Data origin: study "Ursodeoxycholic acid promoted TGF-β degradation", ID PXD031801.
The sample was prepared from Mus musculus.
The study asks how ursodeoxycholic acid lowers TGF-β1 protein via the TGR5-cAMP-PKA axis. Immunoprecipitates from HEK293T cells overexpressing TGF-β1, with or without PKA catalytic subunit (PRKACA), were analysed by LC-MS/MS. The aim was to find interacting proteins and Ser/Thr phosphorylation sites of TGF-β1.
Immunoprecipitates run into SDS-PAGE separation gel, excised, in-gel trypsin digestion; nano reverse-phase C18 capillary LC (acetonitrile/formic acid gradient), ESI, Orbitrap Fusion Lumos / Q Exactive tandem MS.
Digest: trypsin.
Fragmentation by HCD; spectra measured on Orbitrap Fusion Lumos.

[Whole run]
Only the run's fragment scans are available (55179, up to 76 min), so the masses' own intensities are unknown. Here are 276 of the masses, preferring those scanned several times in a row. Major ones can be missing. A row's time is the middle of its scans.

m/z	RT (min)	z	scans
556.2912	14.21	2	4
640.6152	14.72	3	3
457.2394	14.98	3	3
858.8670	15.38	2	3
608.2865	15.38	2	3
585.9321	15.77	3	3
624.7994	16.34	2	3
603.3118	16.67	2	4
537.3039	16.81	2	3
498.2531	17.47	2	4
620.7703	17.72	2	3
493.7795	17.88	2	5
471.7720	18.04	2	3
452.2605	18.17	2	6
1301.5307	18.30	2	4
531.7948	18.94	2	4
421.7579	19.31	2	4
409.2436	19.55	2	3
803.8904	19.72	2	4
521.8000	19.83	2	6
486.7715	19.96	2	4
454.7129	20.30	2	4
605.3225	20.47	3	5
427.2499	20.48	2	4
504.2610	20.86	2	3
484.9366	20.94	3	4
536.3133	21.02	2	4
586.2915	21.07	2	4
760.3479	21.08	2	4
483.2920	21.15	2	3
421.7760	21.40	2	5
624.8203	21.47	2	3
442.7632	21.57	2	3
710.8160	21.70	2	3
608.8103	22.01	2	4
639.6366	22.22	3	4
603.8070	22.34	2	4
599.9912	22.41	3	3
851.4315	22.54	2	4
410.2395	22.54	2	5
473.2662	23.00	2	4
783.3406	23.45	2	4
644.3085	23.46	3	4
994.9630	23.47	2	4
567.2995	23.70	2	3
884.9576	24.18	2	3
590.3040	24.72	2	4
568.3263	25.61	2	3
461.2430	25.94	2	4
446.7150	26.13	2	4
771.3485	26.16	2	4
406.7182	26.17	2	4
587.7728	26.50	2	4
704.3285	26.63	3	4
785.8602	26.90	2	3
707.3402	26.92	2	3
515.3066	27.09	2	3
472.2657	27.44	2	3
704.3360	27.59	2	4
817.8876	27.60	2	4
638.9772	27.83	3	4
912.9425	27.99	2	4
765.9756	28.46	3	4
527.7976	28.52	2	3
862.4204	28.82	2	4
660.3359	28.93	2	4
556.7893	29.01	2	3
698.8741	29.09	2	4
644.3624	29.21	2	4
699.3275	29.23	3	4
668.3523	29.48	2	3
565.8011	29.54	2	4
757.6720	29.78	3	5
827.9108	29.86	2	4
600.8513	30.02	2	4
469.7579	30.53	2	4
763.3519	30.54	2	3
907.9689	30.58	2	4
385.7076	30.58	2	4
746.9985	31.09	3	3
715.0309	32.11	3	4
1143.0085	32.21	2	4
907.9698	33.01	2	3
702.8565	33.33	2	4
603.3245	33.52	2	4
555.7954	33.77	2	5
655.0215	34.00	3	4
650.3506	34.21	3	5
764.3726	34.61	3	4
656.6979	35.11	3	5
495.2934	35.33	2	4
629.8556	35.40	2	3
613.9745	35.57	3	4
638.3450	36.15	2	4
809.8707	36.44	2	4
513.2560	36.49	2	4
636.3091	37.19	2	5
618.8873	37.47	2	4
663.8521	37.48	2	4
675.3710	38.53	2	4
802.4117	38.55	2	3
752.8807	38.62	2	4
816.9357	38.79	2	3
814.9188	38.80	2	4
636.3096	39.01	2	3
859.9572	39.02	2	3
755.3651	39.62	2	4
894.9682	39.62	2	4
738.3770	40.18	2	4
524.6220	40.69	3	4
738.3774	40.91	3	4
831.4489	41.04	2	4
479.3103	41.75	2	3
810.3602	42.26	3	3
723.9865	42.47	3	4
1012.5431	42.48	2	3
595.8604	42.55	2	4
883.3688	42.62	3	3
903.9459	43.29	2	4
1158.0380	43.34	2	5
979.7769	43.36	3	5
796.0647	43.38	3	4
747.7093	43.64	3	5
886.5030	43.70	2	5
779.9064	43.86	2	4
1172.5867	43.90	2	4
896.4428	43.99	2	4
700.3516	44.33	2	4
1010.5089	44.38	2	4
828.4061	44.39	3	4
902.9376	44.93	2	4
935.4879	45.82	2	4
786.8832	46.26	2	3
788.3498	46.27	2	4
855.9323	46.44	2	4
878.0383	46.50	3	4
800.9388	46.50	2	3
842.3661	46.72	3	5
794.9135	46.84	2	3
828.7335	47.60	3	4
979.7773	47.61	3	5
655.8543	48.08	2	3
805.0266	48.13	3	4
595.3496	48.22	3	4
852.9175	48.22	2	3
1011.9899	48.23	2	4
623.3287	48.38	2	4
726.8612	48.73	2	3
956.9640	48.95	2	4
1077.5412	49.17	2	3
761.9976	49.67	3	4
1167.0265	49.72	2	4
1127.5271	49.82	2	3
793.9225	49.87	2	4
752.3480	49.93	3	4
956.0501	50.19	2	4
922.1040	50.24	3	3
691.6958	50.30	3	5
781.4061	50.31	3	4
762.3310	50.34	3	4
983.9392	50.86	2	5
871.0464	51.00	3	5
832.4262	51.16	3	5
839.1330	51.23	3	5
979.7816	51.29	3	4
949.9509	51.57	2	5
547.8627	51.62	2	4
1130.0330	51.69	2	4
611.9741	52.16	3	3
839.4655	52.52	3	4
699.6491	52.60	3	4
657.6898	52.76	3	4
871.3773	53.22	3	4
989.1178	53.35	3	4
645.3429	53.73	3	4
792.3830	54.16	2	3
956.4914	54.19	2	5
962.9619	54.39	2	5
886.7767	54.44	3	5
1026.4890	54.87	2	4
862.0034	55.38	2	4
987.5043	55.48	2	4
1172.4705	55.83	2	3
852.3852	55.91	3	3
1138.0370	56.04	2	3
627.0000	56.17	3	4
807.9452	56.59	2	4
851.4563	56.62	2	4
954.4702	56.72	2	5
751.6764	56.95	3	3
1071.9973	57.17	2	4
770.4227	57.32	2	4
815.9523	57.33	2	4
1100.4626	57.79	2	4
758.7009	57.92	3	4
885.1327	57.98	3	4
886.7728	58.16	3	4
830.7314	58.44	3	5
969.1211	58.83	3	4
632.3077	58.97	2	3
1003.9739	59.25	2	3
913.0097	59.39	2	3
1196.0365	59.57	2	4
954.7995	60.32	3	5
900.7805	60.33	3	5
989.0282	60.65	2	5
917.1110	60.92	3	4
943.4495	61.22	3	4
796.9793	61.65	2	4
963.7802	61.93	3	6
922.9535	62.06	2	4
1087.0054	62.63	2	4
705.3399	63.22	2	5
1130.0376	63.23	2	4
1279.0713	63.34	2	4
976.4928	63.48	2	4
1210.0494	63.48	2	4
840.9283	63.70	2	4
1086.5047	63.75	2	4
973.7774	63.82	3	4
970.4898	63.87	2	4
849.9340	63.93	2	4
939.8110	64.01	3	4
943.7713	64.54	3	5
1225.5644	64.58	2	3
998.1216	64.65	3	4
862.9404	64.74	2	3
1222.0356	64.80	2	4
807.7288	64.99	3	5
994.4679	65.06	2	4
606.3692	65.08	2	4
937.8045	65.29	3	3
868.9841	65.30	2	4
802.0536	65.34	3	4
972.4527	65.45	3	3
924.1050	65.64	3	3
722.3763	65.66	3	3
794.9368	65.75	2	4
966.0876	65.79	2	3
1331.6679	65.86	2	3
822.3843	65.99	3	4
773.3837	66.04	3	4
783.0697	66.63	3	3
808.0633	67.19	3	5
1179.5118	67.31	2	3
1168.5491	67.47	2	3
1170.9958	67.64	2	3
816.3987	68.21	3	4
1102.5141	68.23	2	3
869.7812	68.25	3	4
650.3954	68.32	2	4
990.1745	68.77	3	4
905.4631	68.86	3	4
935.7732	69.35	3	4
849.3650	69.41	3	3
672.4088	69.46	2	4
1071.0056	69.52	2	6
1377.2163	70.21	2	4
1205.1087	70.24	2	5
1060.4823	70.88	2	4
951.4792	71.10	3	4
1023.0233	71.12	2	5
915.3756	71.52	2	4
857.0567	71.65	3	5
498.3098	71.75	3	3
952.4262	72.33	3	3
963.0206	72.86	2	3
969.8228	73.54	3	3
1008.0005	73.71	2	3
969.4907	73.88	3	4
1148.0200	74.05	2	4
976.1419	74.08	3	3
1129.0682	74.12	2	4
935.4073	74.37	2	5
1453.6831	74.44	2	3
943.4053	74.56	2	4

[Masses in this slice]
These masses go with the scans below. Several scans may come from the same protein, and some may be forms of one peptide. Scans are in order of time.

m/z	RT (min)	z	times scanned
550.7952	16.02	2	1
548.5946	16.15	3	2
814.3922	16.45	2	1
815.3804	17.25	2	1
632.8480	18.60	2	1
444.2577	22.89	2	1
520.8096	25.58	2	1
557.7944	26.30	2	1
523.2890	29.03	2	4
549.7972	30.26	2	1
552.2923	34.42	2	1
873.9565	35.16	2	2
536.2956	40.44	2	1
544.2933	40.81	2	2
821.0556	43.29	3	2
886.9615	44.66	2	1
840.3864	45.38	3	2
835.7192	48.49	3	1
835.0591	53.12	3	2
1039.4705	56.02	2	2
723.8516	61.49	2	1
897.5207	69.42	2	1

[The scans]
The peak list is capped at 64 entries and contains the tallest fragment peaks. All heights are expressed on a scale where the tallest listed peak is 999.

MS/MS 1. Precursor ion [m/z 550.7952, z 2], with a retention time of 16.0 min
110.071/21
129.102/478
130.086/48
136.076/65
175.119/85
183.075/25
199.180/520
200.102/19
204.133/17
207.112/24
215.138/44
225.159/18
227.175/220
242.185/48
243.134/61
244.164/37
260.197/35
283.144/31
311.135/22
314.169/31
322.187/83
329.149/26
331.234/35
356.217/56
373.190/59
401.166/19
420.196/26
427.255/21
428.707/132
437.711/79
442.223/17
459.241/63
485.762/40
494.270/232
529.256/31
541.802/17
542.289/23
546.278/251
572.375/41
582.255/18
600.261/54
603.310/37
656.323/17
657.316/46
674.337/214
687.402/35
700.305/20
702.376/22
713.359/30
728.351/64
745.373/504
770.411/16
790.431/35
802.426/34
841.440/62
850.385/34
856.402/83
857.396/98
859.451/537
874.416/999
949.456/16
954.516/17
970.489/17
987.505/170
Matched peaks: 175.119 is y1+ +R | 322.187 is y2+ +F | 546.278 is y4+ +SH | 674.337 is y5+ +Q | 745.373 is y6+ +A | 373.190 is y6++ | 874.416 is y7+ +E | 437.711 is y7++ | 987.505 is y8+ +L | 227.175 is b2+ +LL | 356.217 is b3+ +E | 427.255 is b4+ +A | 442.223 is y3-NH3+ | 529.256 is y4-NH3+ | 656.323 is y5-H2O+ | 657.316 is y5-NH3+ | 728.351 is y6-NH3+ | 856.402 is y7-H2O+ | 857.396 is y7-NH3+ | 428.707 is y7-H2O++ | 199.180 is a2+ | 200.102 is internal-AQ | 215.138 is internal-LE-CO | 243.134 is internal-LE | 314.169 is internal-LEA | 110.071 is imm(H)
Leading candidate: LLEAQSHFR
Probability: 99%
Other contenders: none in contention
Another precursor seems to contribute: LKGDDLQAIK, 2+, precursor 550.82. Ions: 242.185 is b2+ | 260.197 is y2+ | 331.234 is y3+ | 572.375 is y5+ | 687.402 is y6+ | 802.426 is y7+ | 841.440 is b8+ | 859.451 is y8+

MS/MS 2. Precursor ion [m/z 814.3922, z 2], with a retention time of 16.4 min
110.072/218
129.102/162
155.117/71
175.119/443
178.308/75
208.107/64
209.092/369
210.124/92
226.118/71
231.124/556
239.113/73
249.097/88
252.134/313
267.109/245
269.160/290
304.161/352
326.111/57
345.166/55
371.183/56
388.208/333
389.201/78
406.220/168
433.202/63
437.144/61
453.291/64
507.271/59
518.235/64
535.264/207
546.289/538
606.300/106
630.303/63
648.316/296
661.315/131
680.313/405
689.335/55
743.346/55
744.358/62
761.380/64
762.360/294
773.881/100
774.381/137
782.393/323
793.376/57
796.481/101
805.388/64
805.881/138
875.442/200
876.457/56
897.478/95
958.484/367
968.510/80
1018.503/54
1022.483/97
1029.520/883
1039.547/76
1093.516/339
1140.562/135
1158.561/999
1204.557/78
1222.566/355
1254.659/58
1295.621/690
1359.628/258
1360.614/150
Matched peaks: 175.119 is y1+ +R | 304.161 is y2+ +E | 433.202 is y3+ +E | 546.289 is y4+ +L | 661.315 is y5+ +D | 762.360 is y6+ +T | 875.442 is y7+ +I | 1022.483 is y8+ +M(+15.99) | 1093.516 is y9+ +A | 1222.566 is y10+ +E | 1359.628 is y11+ +H | 680.313 is y11++ | 744.358 is y12++ +K | 269.160 is b2+ +(+26.02)-NK | 406.220 is b3+ +H | 535.264 is b4+ +E | 606.300 is b5+ +A | 958.484 is y8-CH4SO+ | 1029.520 is y9-CH4SO+ | 1158.561 is y10-CH4SO+ | 1204.557 is y10-H2O+ | 1295.621 is y11-CH4SO+ | 648.316 is y11-CH4SO++ | 252.134 is b2-NH3+ | 388.208 is b3-H2O+ | 518.235 is b4-NH3+ | 689.335 is b6-CH4SO+ | 507.271 is a4+ | 782.393 is prec-CH4SO++ | 805.388 is prec-H2O++ | 805.881 is prec-NH3++ | 239.113 is internal-HE-CO | 249.097 is internal-HE-H2O | 267.109 is internal-HE | 110.072 is imm(H)
Leading candidate: (+26.02)-NKHEAM(+15.99)ITDLEER
Probability: 85%
Other contenders: something unlisted, probability 15%

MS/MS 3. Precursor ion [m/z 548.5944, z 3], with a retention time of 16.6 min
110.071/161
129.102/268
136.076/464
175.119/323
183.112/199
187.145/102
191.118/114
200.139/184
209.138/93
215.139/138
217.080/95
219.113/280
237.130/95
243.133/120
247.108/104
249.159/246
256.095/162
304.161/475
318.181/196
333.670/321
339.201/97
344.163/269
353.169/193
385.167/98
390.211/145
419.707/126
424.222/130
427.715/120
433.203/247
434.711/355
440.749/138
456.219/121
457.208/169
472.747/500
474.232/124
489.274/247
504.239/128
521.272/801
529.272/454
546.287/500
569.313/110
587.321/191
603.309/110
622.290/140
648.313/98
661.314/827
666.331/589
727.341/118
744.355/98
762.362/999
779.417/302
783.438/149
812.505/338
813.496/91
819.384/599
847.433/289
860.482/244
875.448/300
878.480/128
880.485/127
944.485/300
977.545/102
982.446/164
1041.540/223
Matched peaks: 175.119 is y1+ +R | 304.161 is y2+ +E | 433.203 is y3+ +E | 546.287 is y4+ +L | 661.314 is y5+ +D | 762.362 is y6+ +T | 875.448 is y7+ +I | 744.355 is y12++ | 622.290 is b5+ | 385.167 is b6++ +M(+15.99) | 110.071 is imm(H)
Leading candidate: (+42.01)-NKHEAM(+15.99)ITDLEER
Probability: 35%
Other contenders: NK(+42.01)HEAM(+15.99)ITDLEER, probability 30%; something unlisted, probability 35%

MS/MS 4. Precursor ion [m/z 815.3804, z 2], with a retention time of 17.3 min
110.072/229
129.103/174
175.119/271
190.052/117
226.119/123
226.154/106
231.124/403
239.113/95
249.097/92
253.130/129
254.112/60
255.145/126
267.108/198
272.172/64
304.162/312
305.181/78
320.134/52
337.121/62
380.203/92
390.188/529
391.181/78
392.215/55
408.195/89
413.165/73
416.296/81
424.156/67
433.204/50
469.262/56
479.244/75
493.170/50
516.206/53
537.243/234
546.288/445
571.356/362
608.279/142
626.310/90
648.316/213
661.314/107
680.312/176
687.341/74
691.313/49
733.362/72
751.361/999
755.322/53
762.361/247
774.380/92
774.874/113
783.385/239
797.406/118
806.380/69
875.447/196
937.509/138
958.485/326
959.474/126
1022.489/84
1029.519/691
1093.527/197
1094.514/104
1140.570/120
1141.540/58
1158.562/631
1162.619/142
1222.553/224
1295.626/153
Relative to scan 2, this peptide measures about 1.98 Da heavier. The peaks in common include that scan's y4+, y5+, y6+, y7+, y8+, y9+, y10+ and y11++. Shifted by that mass: scan 2's b3+ to 408.195, b4+ to 537.243, b5+ to 608.279.
Matched peaks: 175.119 is y1+ +R | 304.162 is y2+ +E | 433.204 is y3+ +E | 546.288 is y4+ +L | 661.314 is y5+ +D | 762.361 is y6+ +T | 875.447 is y7+ +I | 1022.489 is y8+ +M(+15.99) | 1093.527 is y9+ +A | 1222.553 is y10+ +E | 680.312 is y11++ +H | 408.195 is b3+ +(+27.99)-NKH | 537.243 is b4+ +E | 608.279 is b5+ +A | 755.322 is b6+ +M(+15.99) | 958.485 is y8-CH4SO+ | 1029.519 is y9-CH4SO+ | 1158.562 is y10-CH4SO+ | 1295.626 is y11-CH4SO+ | 648.316 is y11-CH4SO++ | 253.130 is b2-H2O+ | 254.112 is b2-NH3+ | 390.188 is b3-H2O+ | 691.313 is b6-CH4SO+ | 380.203 is a3+ | 783.385 is prec-CH4SO++ | 806.380 is prec-H2O++ | 110.072 is imm(H)
Leading candidate: (+27.99)-NKHEAM(+15.99)ITDLEER
Probability: 80%
Other contenders: something unlisted, probability 20%

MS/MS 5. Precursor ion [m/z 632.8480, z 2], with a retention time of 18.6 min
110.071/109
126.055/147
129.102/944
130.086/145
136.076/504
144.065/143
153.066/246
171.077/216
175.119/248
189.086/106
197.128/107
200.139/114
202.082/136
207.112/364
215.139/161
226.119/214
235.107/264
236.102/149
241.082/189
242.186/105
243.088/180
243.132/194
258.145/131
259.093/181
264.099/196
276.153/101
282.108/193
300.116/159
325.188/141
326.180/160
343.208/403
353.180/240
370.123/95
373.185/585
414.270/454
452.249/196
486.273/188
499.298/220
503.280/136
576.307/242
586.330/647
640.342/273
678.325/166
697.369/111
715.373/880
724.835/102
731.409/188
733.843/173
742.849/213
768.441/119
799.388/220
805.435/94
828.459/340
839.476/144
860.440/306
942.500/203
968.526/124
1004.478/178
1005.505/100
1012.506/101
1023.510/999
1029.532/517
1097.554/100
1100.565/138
Matched peaks: 175.119 is y1+ +R | 731.409 is y6+ | 860.440 is y7+ +E | 1023.510 is y8+ +Y | 576.307 is y9++ +K | 242.186 is b2+ +LK | 1005.505 is y8-H2O+ | 136.076 is imm(Y)
Leading candidate: LKYENEVTLR
Probability: 99%
Other contenders: none in contention
From: Keratin, type I cytoskeletal 10 (Krt10, P02535) (or a close relative)

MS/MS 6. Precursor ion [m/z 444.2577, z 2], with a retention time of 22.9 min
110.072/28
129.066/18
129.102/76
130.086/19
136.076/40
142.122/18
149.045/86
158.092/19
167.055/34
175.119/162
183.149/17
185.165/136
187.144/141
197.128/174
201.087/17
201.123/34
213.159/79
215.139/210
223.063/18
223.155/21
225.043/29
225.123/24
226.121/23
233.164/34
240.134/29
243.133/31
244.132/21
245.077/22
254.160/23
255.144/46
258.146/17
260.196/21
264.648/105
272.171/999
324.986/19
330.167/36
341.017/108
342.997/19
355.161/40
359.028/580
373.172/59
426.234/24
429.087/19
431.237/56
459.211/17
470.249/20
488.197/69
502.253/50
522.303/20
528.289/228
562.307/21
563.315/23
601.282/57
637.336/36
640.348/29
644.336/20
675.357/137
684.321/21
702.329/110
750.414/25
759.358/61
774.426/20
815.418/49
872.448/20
Matched peaks: 175.119 is y1+ +R | 431.237 is y4+ +GAQ | 528.289 is y5+ +P | 264.648 is y5++ | 675.357 is y6+ +F | 774.426 is y7+ +V | 213.159 is b2+ +LV | 158.092 is y1-NH3+ | 185.165 is a2+
Leading candidate: LVFPGAQR
Probability: 99%
Other contenders: none in contention
From: U3 small nucleolar ribonucleoprotein protein IMP4 (Imp4, Q8VHZ7)

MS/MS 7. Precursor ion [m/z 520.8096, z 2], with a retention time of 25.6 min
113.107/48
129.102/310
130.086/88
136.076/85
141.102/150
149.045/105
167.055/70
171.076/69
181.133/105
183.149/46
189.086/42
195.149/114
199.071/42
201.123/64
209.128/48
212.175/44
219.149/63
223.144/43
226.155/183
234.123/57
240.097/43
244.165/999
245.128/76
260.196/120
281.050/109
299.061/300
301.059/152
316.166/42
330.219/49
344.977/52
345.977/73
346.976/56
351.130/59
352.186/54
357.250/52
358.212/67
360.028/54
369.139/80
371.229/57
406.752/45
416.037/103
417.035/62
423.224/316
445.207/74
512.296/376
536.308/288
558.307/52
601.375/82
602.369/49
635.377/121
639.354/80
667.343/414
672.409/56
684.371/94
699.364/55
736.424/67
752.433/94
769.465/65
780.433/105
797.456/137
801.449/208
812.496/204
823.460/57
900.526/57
Matched peaks: nothing assigned
Leading candidate: unidentified

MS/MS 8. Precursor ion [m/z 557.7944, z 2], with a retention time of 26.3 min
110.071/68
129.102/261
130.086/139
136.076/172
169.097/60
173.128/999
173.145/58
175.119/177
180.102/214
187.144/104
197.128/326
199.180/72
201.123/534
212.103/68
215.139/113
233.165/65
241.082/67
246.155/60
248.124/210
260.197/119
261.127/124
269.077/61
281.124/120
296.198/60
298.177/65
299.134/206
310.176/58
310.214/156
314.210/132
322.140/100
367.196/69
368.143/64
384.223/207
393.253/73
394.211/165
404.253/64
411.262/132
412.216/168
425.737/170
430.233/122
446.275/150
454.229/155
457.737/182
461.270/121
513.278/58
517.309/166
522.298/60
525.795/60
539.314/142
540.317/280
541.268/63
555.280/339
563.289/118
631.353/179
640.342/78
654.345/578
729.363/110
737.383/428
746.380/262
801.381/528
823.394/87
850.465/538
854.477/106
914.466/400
Matched peaks: 310.176 is y2+ +YK | 367.196 is y3+ +G | 454.229 is y4+ +S | 555.280 is y5+ +T | 654.345 is y6+ +V | 801.381 is y7+ +M(+15.99) | 914.466 is y8+ +L | 457.737 is y8++ | 201.123 is b2+ +SL | 314.210 is b3+ +L | 129.102 is y1-H2O+ | 130.086 is y1-NH3+ | 737.383 is y7-CH4SO+ | 850.465 is y8-CH4SO+ | 425.737 is y8-CH4SO++ | 296.198 is b3-H2O+ | 173.128 is a2+ | 525.795 is prec-CH4SO++ | 136.076 is imm(Y)
Leading candidate: SLLM(+15.99)VTSGYK
Probability: 99%
Other contenders: none in contention

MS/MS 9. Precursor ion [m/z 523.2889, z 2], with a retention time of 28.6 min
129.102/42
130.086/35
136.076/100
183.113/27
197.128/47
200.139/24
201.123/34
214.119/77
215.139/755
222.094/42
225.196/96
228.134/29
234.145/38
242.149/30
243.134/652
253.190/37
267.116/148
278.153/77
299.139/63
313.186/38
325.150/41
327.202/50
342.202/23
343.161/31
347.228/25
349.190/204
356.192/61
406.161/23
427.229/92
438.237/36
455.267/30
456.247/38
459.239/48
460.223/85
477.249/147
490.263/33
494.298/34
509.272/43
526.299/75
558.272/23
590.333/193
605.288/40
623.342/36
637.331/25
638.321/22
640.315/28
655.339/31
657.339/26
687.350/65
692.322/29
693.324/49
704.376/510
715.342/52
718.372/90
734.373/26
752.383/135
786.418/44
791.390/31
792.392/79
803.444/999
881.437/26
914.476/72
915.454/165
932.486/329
Matched peaks: 278.153 is y2+ +MK | 349.190 is y3+ +A | 477.249 is y4+ +Q | 590.333 is y5+ +L | 704.376 is y6+ +N | 803.444 is y7+ +V | 932.486 is y8+ +E | 243.134 is b2+ +LE | 342.202 is b3+ +V | 456.247 is b4+ +N | 129.102 is y1-H2O+ | 130.086 is y1-NH3+ | 459.239 is y4-H2O+ | 460.223 is y4-NH3+ | 687.350 is y6-NH3+ | 786.418 is y7-NH3+ | 914.476 is y8-H2O+ | 915.454 is y8-NH3+ | 438.237 is b4-H2O+ | 215.139 is a2+ | 200.139 is internal-NL-CO | 214.119 is internal-VN | 228.134 is internal-NL | 242.149 is internal-LQ | 313.186 is internal-LQA | 325.150 is internal-EVN-H2O | 327.202 is internal-VNL | 343.161 is internal-EVN | 356.192 is internal-NLQ | 427.229 is internal-NLQA
Leading candidate: LEVNLQAMK
Probability: 99%
Other contenders: none in contention
Another precursor seems to contribute: MYEEFLSK, 2+, precursor 523.75. Ions: 234.145 is y2+ | 347.228 is y3+ | 494.298 is y4+ | 623.342 is y5+ | 752.383 is y6+

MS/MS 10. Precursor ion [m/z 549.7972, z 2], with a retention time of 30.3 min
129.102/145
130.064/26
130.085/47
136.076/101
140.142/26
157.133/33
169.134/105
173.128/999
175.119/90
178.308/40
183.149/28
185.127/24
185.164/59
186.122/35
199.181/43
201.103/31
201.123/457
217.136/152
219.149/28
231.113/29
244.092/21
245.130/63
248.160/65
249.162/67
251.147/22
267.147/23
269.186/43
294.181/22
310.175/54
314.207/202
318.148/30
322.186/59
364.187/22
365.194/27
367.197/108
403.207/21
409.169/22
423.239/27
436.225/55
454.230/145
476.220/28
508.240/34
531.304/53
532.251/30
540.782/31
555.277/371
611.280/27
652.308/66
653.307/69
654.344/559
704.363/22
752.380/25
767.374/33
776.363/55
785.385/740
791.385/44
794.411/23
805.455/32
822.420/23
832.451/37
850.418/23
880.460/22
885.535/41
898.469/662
Relative to scan 8, this peptide measures about 15.99 Da lighter. Recurring here: that scan's b2+, b3+, y2+, y3+, y4+, y5+ and y6+. Shifted by that mass: that scan's y7+ to 785.385, y8+ to 898.469.
Matched peaks: 310.175 is y2+ +YK | 367.197 is y3+ +G | 454.230 is y4+ +S | 555.277 is y5+ +T | 654.344 is y6+ +V | 785.385 is y7+ +M | 898.469 is y8+ +L | 201.123 is b2+ +SL | 314.207 is b3+ +L | 129.102 is y1-H2O+ | 130.085 is y1-NH3+ | 767.374 is y7-H2O+ | 880.460 is y8-H2O+ | 173.128 is a2+ | 217.136 is internal-LM-CO | 245.130 is internal-LM | 409.169 is internal-TSGY | 136.076 is imm(Y)
Leading candidate: SLLMVTSGYK
Probability: 99%
Other contenders: none in contention

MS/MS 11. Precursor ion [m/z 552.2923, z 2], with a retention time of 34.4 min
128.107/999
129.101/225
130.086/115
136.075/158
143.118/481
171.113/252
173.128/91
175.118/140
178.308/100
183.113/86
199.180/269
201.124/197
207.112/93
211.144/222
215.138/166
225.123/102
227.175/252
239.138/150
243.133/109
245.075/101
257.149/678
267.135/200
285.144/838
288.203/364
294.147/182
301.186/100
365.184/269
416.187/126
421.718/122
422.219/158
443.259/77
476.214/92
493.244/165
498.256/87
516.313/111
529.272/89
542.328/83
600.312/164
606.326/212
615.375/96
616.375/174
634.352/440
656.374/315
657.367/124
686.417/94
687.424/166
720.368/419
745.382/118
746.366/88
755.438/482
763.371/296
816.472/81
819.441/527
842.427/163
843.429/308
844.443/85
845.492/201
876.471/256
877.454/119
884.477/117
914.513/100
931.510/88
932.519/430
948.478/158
Matched peaks: 294.147 is y2+ +M(+15.99)K | 365.184 is y3+ +A | 493.244 is y4+ +Q | 606.326 is y5+ +L | 720.368 is y6+ +N | 819.441 is y7+ +V | 948.478 is y8+ +E | 285.144 is b2+ +(+42.01)-LE | 498.256 is b4+ +VN | 129.101 is y1-H2O+ | 130.086 is y1-NH3+ | 301.186 is y3-CH4SO+ | 476.214 is y4-NH3+ | 542.328 is y5-CH4SO+ | 656.374 is y6-CH4SO+ | 755.438 is y7-CH4SO+ | 884.477 is y8-CH4SO+ | 267.135 is b2-H2O+ | 128.107 is a1+ | 257.149 is a2+
Leading candidate: (+42.01)-LEVNLQAM(+15.99)K
Probability: 85%
Other contenders: something unlisted, probability 15%

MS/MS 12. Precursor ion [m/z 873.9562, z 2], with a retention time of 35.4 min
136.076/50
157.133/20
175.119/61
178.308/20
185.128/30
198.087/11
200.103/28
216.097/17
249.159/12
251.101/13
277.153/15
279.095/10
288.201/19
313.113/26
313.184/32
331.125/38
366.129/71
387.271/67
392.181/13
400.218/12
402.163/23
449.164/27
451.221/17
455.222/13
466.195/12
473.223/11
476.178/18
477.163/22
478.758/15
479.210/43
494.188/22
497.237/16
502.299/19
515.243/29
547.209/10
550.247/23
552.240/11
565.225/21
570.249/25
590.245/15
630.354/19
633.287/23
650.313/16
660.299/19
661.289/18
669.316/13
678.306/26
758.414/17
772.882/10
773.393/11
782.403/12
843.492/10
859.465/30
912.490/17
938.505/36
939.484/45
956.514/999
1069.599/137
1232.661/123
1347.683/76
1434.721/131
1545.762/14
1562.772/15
Matched peaks: 175.119 is y1+ +R | 288.201 is y2+ +L | 387.271 is y3+ +V | 502.299 is y4+ +D | 630.354 is y5+ +Q | 758.414 is y6+ +Q | 859.465 is y7+ +T | 956.514 is y8+ +P | 478.758 is y8++ | 1069.599 is y9+ +I | 1232.661 is y10+ +Y | 1347.683 is y11+ +D | 1434.721 is y12+ +S | 1562.772 is y13+ +Q | 185.128 is b2+ +IA | 313.184 is b3+ +Q | 400.218 is b4+ +S | 515.243 is b5+ +D | 678.306 is b6+ +Y | 938.505 is y8-H2O+ | 939.484 is y8-NH3+ | 1545.762 is y13-NH3+ | 772.882 is y13-H2O++ | 497.237 is b5-H2O+ | 660.299 is b6-H2O+ | 661.289 is b6-NH3+ | 157.133 is a2+ | 650.313 is a6+ | 198.087 is internal-QS-H2O | 200.103 is internal-AQ | 216.097 is internal-QS | 249.159 is internal-YI-CO | 251.101 is internal-DY-CO | 277.153 is internal-YI | 279.095 is internal-DY | 313.113 is internal-QSD-H2O | 331.125 is internal-QSD | 366.129 is internal-SDY | 392.181 is internal-DYI | 402.163 is internal-AQSD | 455.222 is internal-PTQQ | 479.210 is internal-SDYI | 494.188 is internal-QSDY | 570.249 is internal-PTQQD | 669.316 is internal-PTQQDV | 136.076 is imm(Y)
Leading candidate: IAQSDYIPTQQDVLR
Probability: 99%
Other contenders: none in contention
From: Guanine nucleotide-binding protein G(i) subunit alpha-2 (Gnai2, P08752)

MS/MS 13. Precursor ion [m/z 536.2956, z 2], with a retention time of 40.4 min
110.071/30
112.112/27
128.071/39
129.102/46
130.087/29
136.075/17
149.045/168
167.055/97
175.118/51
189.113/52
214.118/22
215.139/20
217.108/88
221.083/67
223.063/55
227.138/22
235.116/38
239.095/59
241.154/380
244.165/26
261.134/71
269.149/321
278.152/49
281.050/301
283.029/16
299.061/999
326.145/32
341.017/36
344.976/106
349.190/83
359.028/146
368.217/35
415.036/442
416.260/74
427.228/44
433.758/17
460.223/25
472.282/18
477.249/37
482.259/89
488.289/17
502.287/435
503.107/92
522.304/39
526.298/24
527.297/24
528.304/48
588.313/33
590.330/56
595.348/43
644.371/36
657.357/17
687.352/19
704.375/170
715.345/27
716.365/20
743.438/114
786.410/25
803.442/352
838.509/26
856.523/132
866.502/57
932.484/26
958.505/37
Compared with scan 9, the neutral mass is about 26.01 Da heavier. Recurring here: scan 9's y2+, y3+, y4+, y5+, y6+, y7+ and y8+. Shifted by that mass: that scan's b2+ to 269.149, b3+ to 368.217, b4+ to 482.259.
Matched peaks: 278.152 is y2+ +MK | 349.190 is y3+ +A | 477.249 is y4+ +Q | 590.330 is y5+ +L | 704.375 is y6+ +N | 803.442 is y7+ +V | 932.484 is y8+ +E | 269.149 is b2+ +(+26.02)-LE | 368.217 is b3+ +V | 482.259 is b4+ +N | 595.348 is b5+ +L | 129.102 is y1-H2O+ | 130.087 is y1-NH3+ | 460.223 is y4-NH3+ | 687.352 is y6-NH3+ | 786.410 is y7-NH3+ | 112.112 is a1+ | 241.154 is a2+ | 427.228 is internal-NLQA
Leading candidate: (+26.02)-LEVNLQAMK
Probability: 85%
Other contenders: something unlisted, probability 15%

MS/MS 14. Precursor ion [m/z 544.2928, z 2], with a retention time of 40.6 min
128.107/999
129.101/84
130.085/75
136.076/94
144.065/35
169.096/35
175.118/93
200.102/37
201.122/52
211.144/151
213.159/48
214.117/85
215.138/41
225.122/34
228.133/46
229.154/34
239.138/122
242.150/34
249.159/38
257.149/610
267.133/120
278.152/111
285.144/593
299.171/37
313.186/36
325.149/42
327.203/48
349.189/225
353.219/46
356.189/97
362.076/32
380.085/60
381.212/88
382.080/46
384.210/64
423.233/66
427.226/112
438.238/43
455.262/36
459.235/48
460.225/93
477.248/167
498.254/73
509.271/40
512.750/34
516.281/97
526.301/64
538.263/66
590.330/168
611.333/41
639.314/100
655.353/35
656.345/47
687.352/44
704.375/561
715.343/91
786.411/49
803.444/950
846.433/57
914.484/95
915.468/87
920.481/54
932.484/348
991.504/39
Against scan 11, the neutral mass is about 16.00 Da lighter. Recurring here: that scan's b2+ and b4+. Shifted by that mass: that scan's y2+ to 278.152, y3+ to 349.189, y4+ to 477.248, y5+ to 590.330, y6+ to 704.375.
Matched peaks: 278.152 is y2+ +MK | 349.189 is y3+ +A | 477.248 is y4+ +Q | 590.330 is y5+ +L | 704.375 is y6+ +N | 803.444 is y7+ +V | 932.484 is y8+ +E | 285.144 is b2+ +(+42.01)-LE | 384.210 is b3+ +V | 498.254 is b4+ +N | 611.333 is b5+ +L | 129.101 is y1-H2O+ | 130.085 is y1-NH3+ | 459.235 is y4-H2O+ | 460.225 is y4-NH3+ | 687.352 is y6-NH3+ | 786.411 is y7-NH3+ | 914.484 is y8-H2O+ | 915.468 is y8-NH3+ | 267.133 is b2-H2O+ | 128.107 is a1+ | 257.149 is a2+ | 200.102 is internal-QA | 214.117 is internal-VN | 228.133 is internal-NL | 242.150 is internal-LQ | 313.186 is internal-LQA | 327.203 is internal-VNL | 356.189 is internal-NLQ | 427.226 is internal-NLQA | 455.262 is internal-VNLQ
Leading candidate: (+42.01)-LEVNLQAMK
Probability: 85%
Other contenders: something unlisted, probability 15%

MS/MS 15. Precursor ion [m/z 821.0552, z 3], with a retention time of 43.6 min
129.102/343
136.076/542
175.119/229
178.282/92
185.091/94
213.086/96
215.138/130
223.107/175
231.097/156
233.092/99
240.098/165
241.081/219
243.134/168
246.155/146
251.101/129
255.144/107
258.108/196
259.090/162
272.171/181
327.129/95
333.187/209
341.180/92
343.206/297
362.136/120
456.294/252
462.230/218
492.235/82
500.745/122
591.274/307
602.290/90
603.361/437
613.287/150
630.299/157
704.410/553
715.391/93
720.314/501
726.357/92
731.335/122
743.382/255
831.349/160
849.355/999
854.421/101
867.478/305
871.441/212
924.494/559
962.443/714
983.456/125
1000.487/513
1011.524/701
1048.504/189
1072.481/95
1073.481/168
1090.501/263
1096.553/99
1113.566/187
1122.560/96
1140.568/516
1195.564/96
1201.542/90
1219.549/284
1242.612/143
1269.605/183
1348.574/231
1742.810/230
Matched peaks: 175.119 is y1+ +R | 246.155 is y2+ +A | 333.187 is y3+ +S | 462.230 is y4+ +E | 591.274 is y5+ +E | 720.314 is y6+ +E | 849.355 is y7+ +E | 962.443 is y8+ +L | 1090.501 is y9+ +Q | 1219.549 is y10+ +E | 1348.574 is y11+ +E | 731.335 is y12++ +L | 630.299 is b5+ | 743.382 is b6+ +I | 871.441 is b7+ +Q | 1000.487 is b8+ +E | 500.745 is b8++ | 1113.566 is b9+ +L | 1242.612 is b10+ +E | 223.107 is y4-NH3++ | 831.349 is y7-H2O+ | 1072.481 is y9-H2O+ | 1073.481 is y9-NH3+ | 1201.542 is y10-H2O+ | 726.357 is b6-NH3+ | 854.421 is b7-NH3+ | 983.456 is b8-NH3+ | 492.235 is b8-NH3++ | 1096.553 is b9-NH3+ | 715.391 is a6+ | 215.138 is internal-EL-CO | 231.097 is internal-EE-CO | 240.098 is internal-QE-H2O | 241.081 is internal-EE-H2O | 243.134 is internal-EL | 258.108 is internal-QE | 259.090 is internal-EE
Leading candidate: KMQQNIQELEEQLEEEESAR
Probability: 99%
Other contenders: none in contention

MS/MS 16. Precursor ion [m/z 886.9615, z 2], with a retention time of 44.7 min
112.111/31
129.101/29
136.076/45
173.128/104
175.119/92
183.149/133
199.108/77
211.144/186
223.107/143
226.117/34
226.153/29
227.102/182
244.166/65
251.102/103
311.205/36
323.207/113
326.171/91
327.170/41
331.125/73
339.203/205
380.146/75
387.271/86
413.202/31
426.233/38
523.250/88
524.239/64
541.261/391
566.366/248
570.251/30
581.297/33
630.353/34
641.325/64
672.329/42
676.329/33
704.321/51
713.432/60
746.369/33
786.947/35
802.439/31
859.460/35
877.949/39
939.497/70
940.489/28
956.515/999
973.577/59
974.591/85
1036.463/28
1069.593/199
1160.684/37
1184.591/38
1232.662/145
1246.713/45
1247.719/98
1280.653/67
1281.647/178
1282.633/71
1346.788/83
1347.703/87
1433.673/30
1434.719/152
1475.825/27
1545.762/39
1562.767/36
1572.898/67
Against scan 12, this peptide measures about 26.01 Da heavier. Shared peaks include scan 12's y5+, y7+, y8+, y9+, y10+, y11+, y12+ and y13+. Shifted by that mass: scan 12's b2+ to 211.144, b3+ to 339.203, b4+ to 426.233, b5+ to 541.261, b6+ to 704.321.
Matched peaks: 175.119 is y1+ +R | 387.271 is y3+ +VL | 630.353 is y5+ +QD | 859.460 is y7+ +TQ | 956.515 is y8+ +P | 1069.593 is y9+ +I | 1232.662 is y10+ +Y | 1347.703 is y11+ +D | 1434.719 is y12+ +S | 1562.767 is y13+ +Q | 211.144 is b2+ +(+26.02)-IA | 339.203 is b3+ +Q | 426.233 is b4+ +S | 541.261 is b5+ +D | 704.321 is b6+ +Y | 939.497 is y8-NH3+ | 1545.762 is y13-NH3+ | 523.250 is b5-H2O+ | 524.239 is b5-NH3+ | 112.111 is a1+ | 183.149 is a2+ | 311.205 is a3+ | 676.329 is a6+ | 877.949 is prec-H2O++ | 199.108 is internal-PT | 331.125 is internal-QSD | 570.251 is internal-PTQQD | 136.076 is imm(Y)
Leading candidate: (+26.02)-IAQSDYIPTQQDVLR
Probability: 90%
Other contenders: none in contention
From: Guanine nucleotide-binding protein G(i) subunit alpha-2 (Gnai2, P08752)

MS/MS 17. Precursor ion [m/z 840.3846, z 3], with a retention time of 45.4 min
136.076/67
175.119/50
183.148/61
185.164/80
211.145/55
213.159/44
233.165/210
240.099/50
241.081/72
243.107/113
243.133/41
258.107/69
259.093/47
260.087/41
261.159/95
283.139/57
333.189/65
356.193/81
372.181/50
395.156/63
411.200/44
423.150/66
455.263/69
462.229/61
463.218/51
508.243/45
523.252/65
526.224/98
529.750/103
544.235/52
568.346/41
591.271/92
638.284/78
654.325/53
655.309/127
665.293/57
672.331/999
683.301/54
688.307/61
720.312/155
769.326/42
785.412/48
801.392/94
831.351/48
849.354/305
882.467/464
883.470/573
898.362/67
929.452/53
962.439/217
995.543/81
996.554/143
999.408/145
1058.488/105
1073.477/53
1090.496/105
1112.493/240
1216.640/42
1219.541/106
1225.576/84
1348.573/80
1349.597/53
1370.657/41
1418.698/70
Compared with scan 15, the neutral mass is about 57.99 Da heavier. Recurring here: scan 15's y4+, y5+, y6+, y7+, y8+, y9+, y10+ and y11+. Shifted by that mass, divided by the ion's charge: scan 15's b8+ to 1058.488, b8++ to 529.750.
Matched peaks: 175.119 is y1+ +R | 333.189 is y3+ +SA | 462.229 is y4+ +E | 591.271 is y5+ +E | 720.312 is y6+ +E | 849.354 is y7+ +E | 962.439 is y8+ +L | 1090.496 is y9+ +Q | 1219.541 is y10+ +E | 1348.573 is y11+ +E | 688.307 is b5+ | 801.392 is b6+ +I | 929.452 is b7+ +Q | 1058.488 is b8+ +E | 529.750 is b8++ | 831.351 is y7-H2O+ | 1073.477 is y9-NH3+ | 356.193 is internal-QNI
Leading candidate: (+42.01)-KM(+15.99)QQNIQELEEQLEEEESAR
Probability: 70%
Other contenders: K(+42.01)M(+15.99)QQNIQELEEQLEEEESAR, probability 10%; something unlisted, probability 20%

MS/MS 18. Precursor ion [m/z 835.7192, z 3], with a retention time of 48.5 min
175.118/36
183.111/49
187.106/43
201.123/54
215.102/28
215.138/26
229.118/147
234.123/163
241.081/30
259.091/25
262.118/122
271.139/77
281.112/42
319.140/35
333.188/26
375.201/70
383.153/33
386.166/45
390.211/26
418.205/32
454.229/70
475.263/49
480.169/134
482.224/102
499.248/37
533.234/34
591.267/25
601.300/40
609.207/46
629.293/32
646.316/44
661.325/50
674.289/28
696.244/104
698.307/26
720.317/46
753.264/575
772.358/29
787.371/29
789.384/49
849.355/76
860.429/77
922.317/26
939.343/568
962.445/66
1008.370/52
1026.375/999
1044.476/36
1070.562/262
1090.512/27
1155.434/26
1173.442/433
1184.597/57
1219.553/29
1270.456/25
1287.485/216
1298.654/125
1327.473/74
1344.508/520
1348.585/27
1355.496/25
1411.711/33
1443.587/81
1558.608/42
Matched peaks: 175.118 is y1+ +R | 333.188 is y3+ +SA | 591.267 is y5+ +EE | 720.317 is y6+ +E | 849.355 is y7+ +E | 962.445 is y8+ +L | 1090.512 is y9+ +Q | 1219.553 is y10+ +E | 1348.585 is y11+ +E | 674.289 is b5+ | 787.371 is b6+ +I | 1044.476 is b8+ +QE | 772.358 is b12++
Leading candidate: (+27.99)-KM(+15.99)QQNIQELEEQLEEEESAR
Probability: 20%
Other contenders: K(+27.99)M(+15.99)QQNIQELEEQLEEEESAR, probability 15%; something unlisted, probability 65%

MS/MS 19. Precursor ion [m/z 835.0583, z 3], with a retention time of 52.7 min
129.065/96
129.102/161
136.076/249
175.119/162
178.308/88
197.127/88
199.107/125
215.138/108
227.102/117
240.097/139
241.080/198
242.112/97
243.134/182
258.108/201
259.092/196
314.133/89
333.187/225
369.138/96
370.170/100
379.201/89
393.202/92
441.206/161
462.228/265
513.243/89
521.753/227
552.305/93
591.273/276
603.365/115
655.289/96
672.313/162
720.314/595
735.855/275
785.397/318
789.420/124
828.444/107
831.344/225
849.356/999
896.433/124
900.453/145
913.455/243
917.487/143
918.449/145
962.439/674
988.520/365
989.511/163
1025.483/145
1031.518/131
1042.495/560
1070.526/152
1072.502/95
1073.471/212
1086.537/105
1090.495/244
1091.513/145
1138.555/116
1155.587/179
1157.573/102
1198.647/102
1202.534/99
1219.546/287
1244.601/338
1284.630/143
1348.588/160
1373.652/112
Matched peaks: 175.119 is y1+ +R | 333.187 is y3+ +SA | 462.228 is y4+ +E | 591.273 is y5+ +E | 720.314 is y6+ +E | 849.356 is y7+ +E | 962.439 is y8+ +L | 1090.495 is y9+ +Q | 1219.546 is y10+ +E | 1348.588 is y11+ +E | 672.313 is b5+ | 785.397 is b6+ +I | 393.202 is b6++ | 913.455 is b7+ +Q | 1042.495 is b8+ +E | 521.753 is b8++ | 1155.587 is b9+ +L | 1284.630 is b10+ +E | 831.344 is y7-H2O+ | 1072.502 is y9-H2O+ | 1073.471 is y9-NH3+ | 655.289 is b5-NH3+ | 896.433 is b7-NH3+ | 1025.483 is b8-NH3+ | 513.243 is b8-NH3++ | 1138.555 is b9-NH3+ | 215.138 is internal-EL-CO | 240.097 is internal-QE-H2O | 241.080 is internal-EE-H2O | 243.134 is internal-EL | 258.108 is internal-QE | 259.092 is internal-EE
Leading candidate: (+42.01)-KMQQNIQELEEQLEEEESAR
Probability: 40%
Other contenders: something unlisted, probability 60%

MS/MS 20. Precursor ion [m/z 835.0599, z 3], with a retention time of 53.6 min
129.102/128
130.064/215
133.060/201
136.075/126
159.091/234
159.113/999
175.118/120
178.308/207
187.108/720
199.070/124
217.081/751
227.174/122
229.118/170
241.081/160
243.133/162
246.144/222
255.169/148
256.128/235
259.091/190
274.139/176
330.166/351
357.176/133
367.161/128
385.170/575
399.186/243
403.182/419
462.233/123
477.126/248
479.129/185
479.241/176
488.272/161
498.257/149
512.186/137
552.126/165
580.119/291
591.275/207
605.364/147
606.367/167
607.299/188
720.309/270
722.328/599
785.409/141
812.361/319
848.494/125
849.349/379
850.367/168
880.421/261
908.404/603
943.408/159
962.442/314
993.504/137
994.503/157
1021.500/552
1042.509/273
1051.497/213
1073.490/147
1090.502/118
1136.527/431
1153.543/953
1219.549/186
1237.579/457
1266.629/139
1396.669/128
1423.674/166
Matched peaks: 175.118 is y1+ +R | 462.233 is y4+ +ESA | 591.275 is y5+ +E | 720.309 is y6+ +E | 849.349 is y7+ +E | 962.442 is y8+ +L | 1090.502 is y9+ +Q | 1219.549 is y10+ +E | 785.409 is b6+ | 1042.509 is b8+ +QE | 1073.490 is y9-NH3+ | 722.328 is y12-H2O++ | 1266.629 is b10-H2O+
Leading candidate: (+26.02)-KM(+15.99)QQNIQELEEQLEEEESAR
Probability: 45%
Other contenders: something unlisted, probability 55%

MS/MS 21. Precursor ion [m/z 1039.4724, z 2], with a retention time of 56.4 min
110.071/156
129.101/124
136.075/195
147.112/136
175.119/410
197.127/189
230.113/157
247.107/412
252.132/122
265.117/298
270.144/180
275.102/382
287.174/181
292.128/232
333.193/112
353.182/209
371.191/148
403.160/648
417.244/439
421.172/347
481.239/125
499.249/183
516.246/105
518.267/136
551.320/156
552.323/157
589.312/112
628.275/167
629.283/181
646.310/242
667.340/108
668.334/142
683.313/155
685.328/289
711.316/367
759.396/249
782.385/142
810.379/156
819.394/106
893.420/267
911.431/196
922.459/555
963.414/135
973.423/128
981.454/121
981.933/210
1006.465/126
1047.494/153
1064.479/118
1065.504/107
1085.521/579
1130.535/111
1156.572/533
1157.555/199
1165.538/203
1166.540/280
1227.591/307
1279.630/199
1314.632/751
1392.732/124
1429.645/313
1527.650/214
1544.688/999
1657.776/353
Matched peaks: 175.119 is y1+ +R | 417.244 is y3+ +LE | 646.310 is y5+ +ND | 759.396 is y6+ +L | 922.459 is y7+ +Y | 1085.521 is y8+ +Y | 1156.572 is y9+ +A | 1227.591 is y10+ +A | 1314.632 is y11+ +S | 1429.645 is y12+ +D | 1544.688 is y13+ +N(+0.98) | 1657.776 is y14+ +L | 893.420 is y15++ +Q | 421.172 is b3+ +EYQ | 629.283 is y5-NH3+ | 1527.650 is y13-NH3+ | 275.102 is b2-H2O+ | 403.160 is b3-H2O+ | 516.246 is b4-H2O+ | 265.117 is a2+ | 230.113 is internal-SAA | 292.128 is internal-YQ | 136.075 is imm(Y)
Leading candidate: EYQLN(+0.98)DSAAYYLNDLER
Probability: 99%
Other contenders: none in contention
From: Guanine nucleotide-binding protein G(i) subunit alpha-2 (Gnai2, P08752)

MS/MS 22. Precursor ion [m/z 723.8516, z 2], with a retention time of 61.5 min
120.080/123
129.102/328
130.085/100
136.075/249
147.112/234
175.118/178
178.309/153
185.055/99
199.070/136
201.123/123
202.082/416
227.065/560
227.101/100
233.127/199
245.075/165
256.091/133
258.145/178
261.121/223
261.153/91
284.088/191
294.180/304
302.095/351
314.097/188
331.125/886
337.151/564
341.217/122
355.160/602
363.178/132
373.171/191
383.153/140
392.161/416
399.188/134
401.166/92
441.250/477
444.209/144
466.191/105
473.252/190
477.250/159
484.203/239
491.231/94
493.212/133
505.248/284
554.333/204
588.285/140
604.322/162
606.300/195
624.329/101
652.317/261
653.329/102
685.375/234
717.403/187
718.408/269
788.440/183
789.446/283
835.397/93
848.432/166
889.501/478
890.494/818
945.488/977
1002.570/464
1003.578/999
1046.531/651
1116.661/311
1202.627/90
Matched peaks: 147.112 is y1+ +K | 294.180 is y2+ +F | 441.250 is y3+ +F | 554.333 is y4+ +I | 685.375 is y5+ +M | 848.432 is y6+ +Y | 945.488 is y7+ +P | 473.252 is y7++ | 1046.531 is y8+ +T | 1202.627 is y10+ +GV | 245.075 is b2+ +ED | 302.095 is b3+ +G | 401.166 is b4+ +V | 129.102 is y1-H2O+ | 130.085 is y1-NH3+ | 227.065 is b2-H2O+ | 284.088 is b3-H2O+ | 383.153 is b4-H2O+ | 484.203 is b5-H2O+ | 373.171 is a4+ | 258.145 is internal-GVT | 392.161 is internal-PYM | 493.212 is internal-TPYM | 505.248 is internal-PYMI | 652.317 is internal-PYMIF | 120.080 is imm(F) | 136.075 is imm(Y)
Leading candidate: EDGVTPYMIFFK
Probability: 90%
Other contenders: none in contention

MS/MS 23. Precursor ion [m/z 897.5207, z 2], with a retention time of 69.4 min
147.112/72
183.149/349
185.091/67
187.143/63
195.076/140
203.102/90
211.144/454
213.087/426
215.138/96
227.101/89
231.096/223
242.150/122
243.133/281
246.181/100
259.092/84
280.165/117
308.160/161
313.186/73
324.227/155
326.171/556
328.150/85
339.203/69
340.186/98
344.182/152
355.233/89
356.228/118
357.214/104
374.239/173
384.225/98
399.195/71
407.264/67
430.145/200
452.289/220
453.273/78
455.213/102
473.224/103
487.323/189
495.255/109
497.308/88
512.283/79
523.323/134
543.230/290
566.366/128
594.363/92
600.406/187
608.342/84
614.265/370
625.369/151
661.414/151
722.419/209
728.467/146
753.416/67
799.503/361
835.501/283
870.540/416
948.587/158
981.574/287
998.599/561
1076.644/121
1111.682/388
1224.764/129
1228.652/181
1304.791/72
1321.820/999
Matched peaks: 147.112 is y1+ +K | 246.181 is y2+ +V | 374.239 is y3+ +Q | 487.323 is y4+ +L | 600.406 is y5+ +L | 728.467 is y6+ +Q | 799.503 is y7+ +A | 870.540 is y8+ +A | 998.599 is y9+ +Q | 1111.682 is y10+ +I | 1224.764 is y11+ +L | 1321.820 is y12+ +P | 661.414 is y12++ | 231.096 is b2+ +ET | 344.182 is b3+ +L | 473.224 is b4+ +E | 356.228 is y3-H2O+ | 357.214 is y3-NH3+ | 981.574 is y9-NH3+ | 1304.791 is y12-NH3+ | 213.087 is b2-H2O+ | 326.171 is b3-H2O+ | 455.213 is b4-H2O+ | 203.102 is a2+ | 183.149 is internal-PL-CO | 187.143 is internal-TL-CO | 211.144 is internal-PL | 215.138 is internal-TL | 227.101 is internal-EP | 242.150 is internal-IQ | 243.133 is internal-LE | 313.186 is internal-IQA | 324.227 is internal-PLI | 340.186 is internal-LEP | 355.233 is internal-LIQ | 384.225 is internal-IQAA | 399.195 is internal-QAAQ | 452.289 is internal-PLIQ | 453.273 is internal-LEPL | 523.323 is internal-PLIQA | 594.363 is internal-PLIQAA
Leading candidate: ETLEPLIQAAQLLQVK
Probability: 99%
Other contenders: none in contention
From: Unconventional myosin-Va (Myo5a, Q99104)

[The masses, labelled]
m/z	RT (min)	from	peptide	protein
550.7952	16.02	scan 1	LLEAQSHFR	-
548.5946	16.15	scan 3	(+42.01)-NKHEAM(+15.99)ITDLEER (only a guess)	-
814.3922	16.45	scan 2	(+26.02)-NKHEAM(+15.99)ITDLEER	-
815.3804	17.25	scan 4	(+27.99)-NKHEAM(+15.99)ITDLEER (uncertain)	-
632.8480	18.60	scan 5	LKYENEVTLR	Krt10 (or a close relative)
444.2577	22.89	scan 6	LVFPGAQR	Imp4
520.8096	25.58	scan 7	unknown	-
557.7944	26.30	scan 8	SLLM(+15.99)VTSGYK	-
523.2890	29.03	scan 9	LEVNLQAMK	-
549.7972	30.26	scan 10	SLLMVTSGYK	-
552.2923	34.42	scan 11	(+42.01)-LEVNLQAM(+15.99)K	-
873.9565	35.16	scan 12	IAQSDYIPTQQDVLR	Gnai2
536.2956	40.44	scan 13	(+26.02)-LEVNLQAMK	-
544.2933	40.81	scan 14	(+42.01)-LEVNLQAMK	-
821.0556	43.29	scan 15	KMQQNIQELEEQLEEEESAR	-
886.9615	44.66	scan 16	(+26.02)-IAQSDYIPTQQDVLR	Gnai2
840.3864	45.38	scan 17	(+42.01)-KM(+15.99)QQNIQELEEQLEEEESAR (uncertain)	-
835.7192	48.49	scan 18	(+27.99)-KM(+15.99)QQNIQELEEQLEEEESAR (only a guess)	-
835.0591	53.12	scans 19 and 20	(+26.02)-KM(+15.99)QQNIQELEEQLEEEESAR (only a guess)	-
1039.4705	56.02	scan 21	EYQLN(+0.98)DSAAYYLNDLER	Gnai2
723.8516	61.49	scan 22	EDGVTPYMIFFK	-
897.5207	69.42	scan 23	ETLEPLIQAAQLLQVK	Myo5a

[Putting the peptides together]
- Scans 12, 16 and 21: 2 peptides of Guanine nucleotide-binding protein G(i) subunit alpha-2 (Gnai2, P08752). These scans cover residues 146-177 of its 355 residues.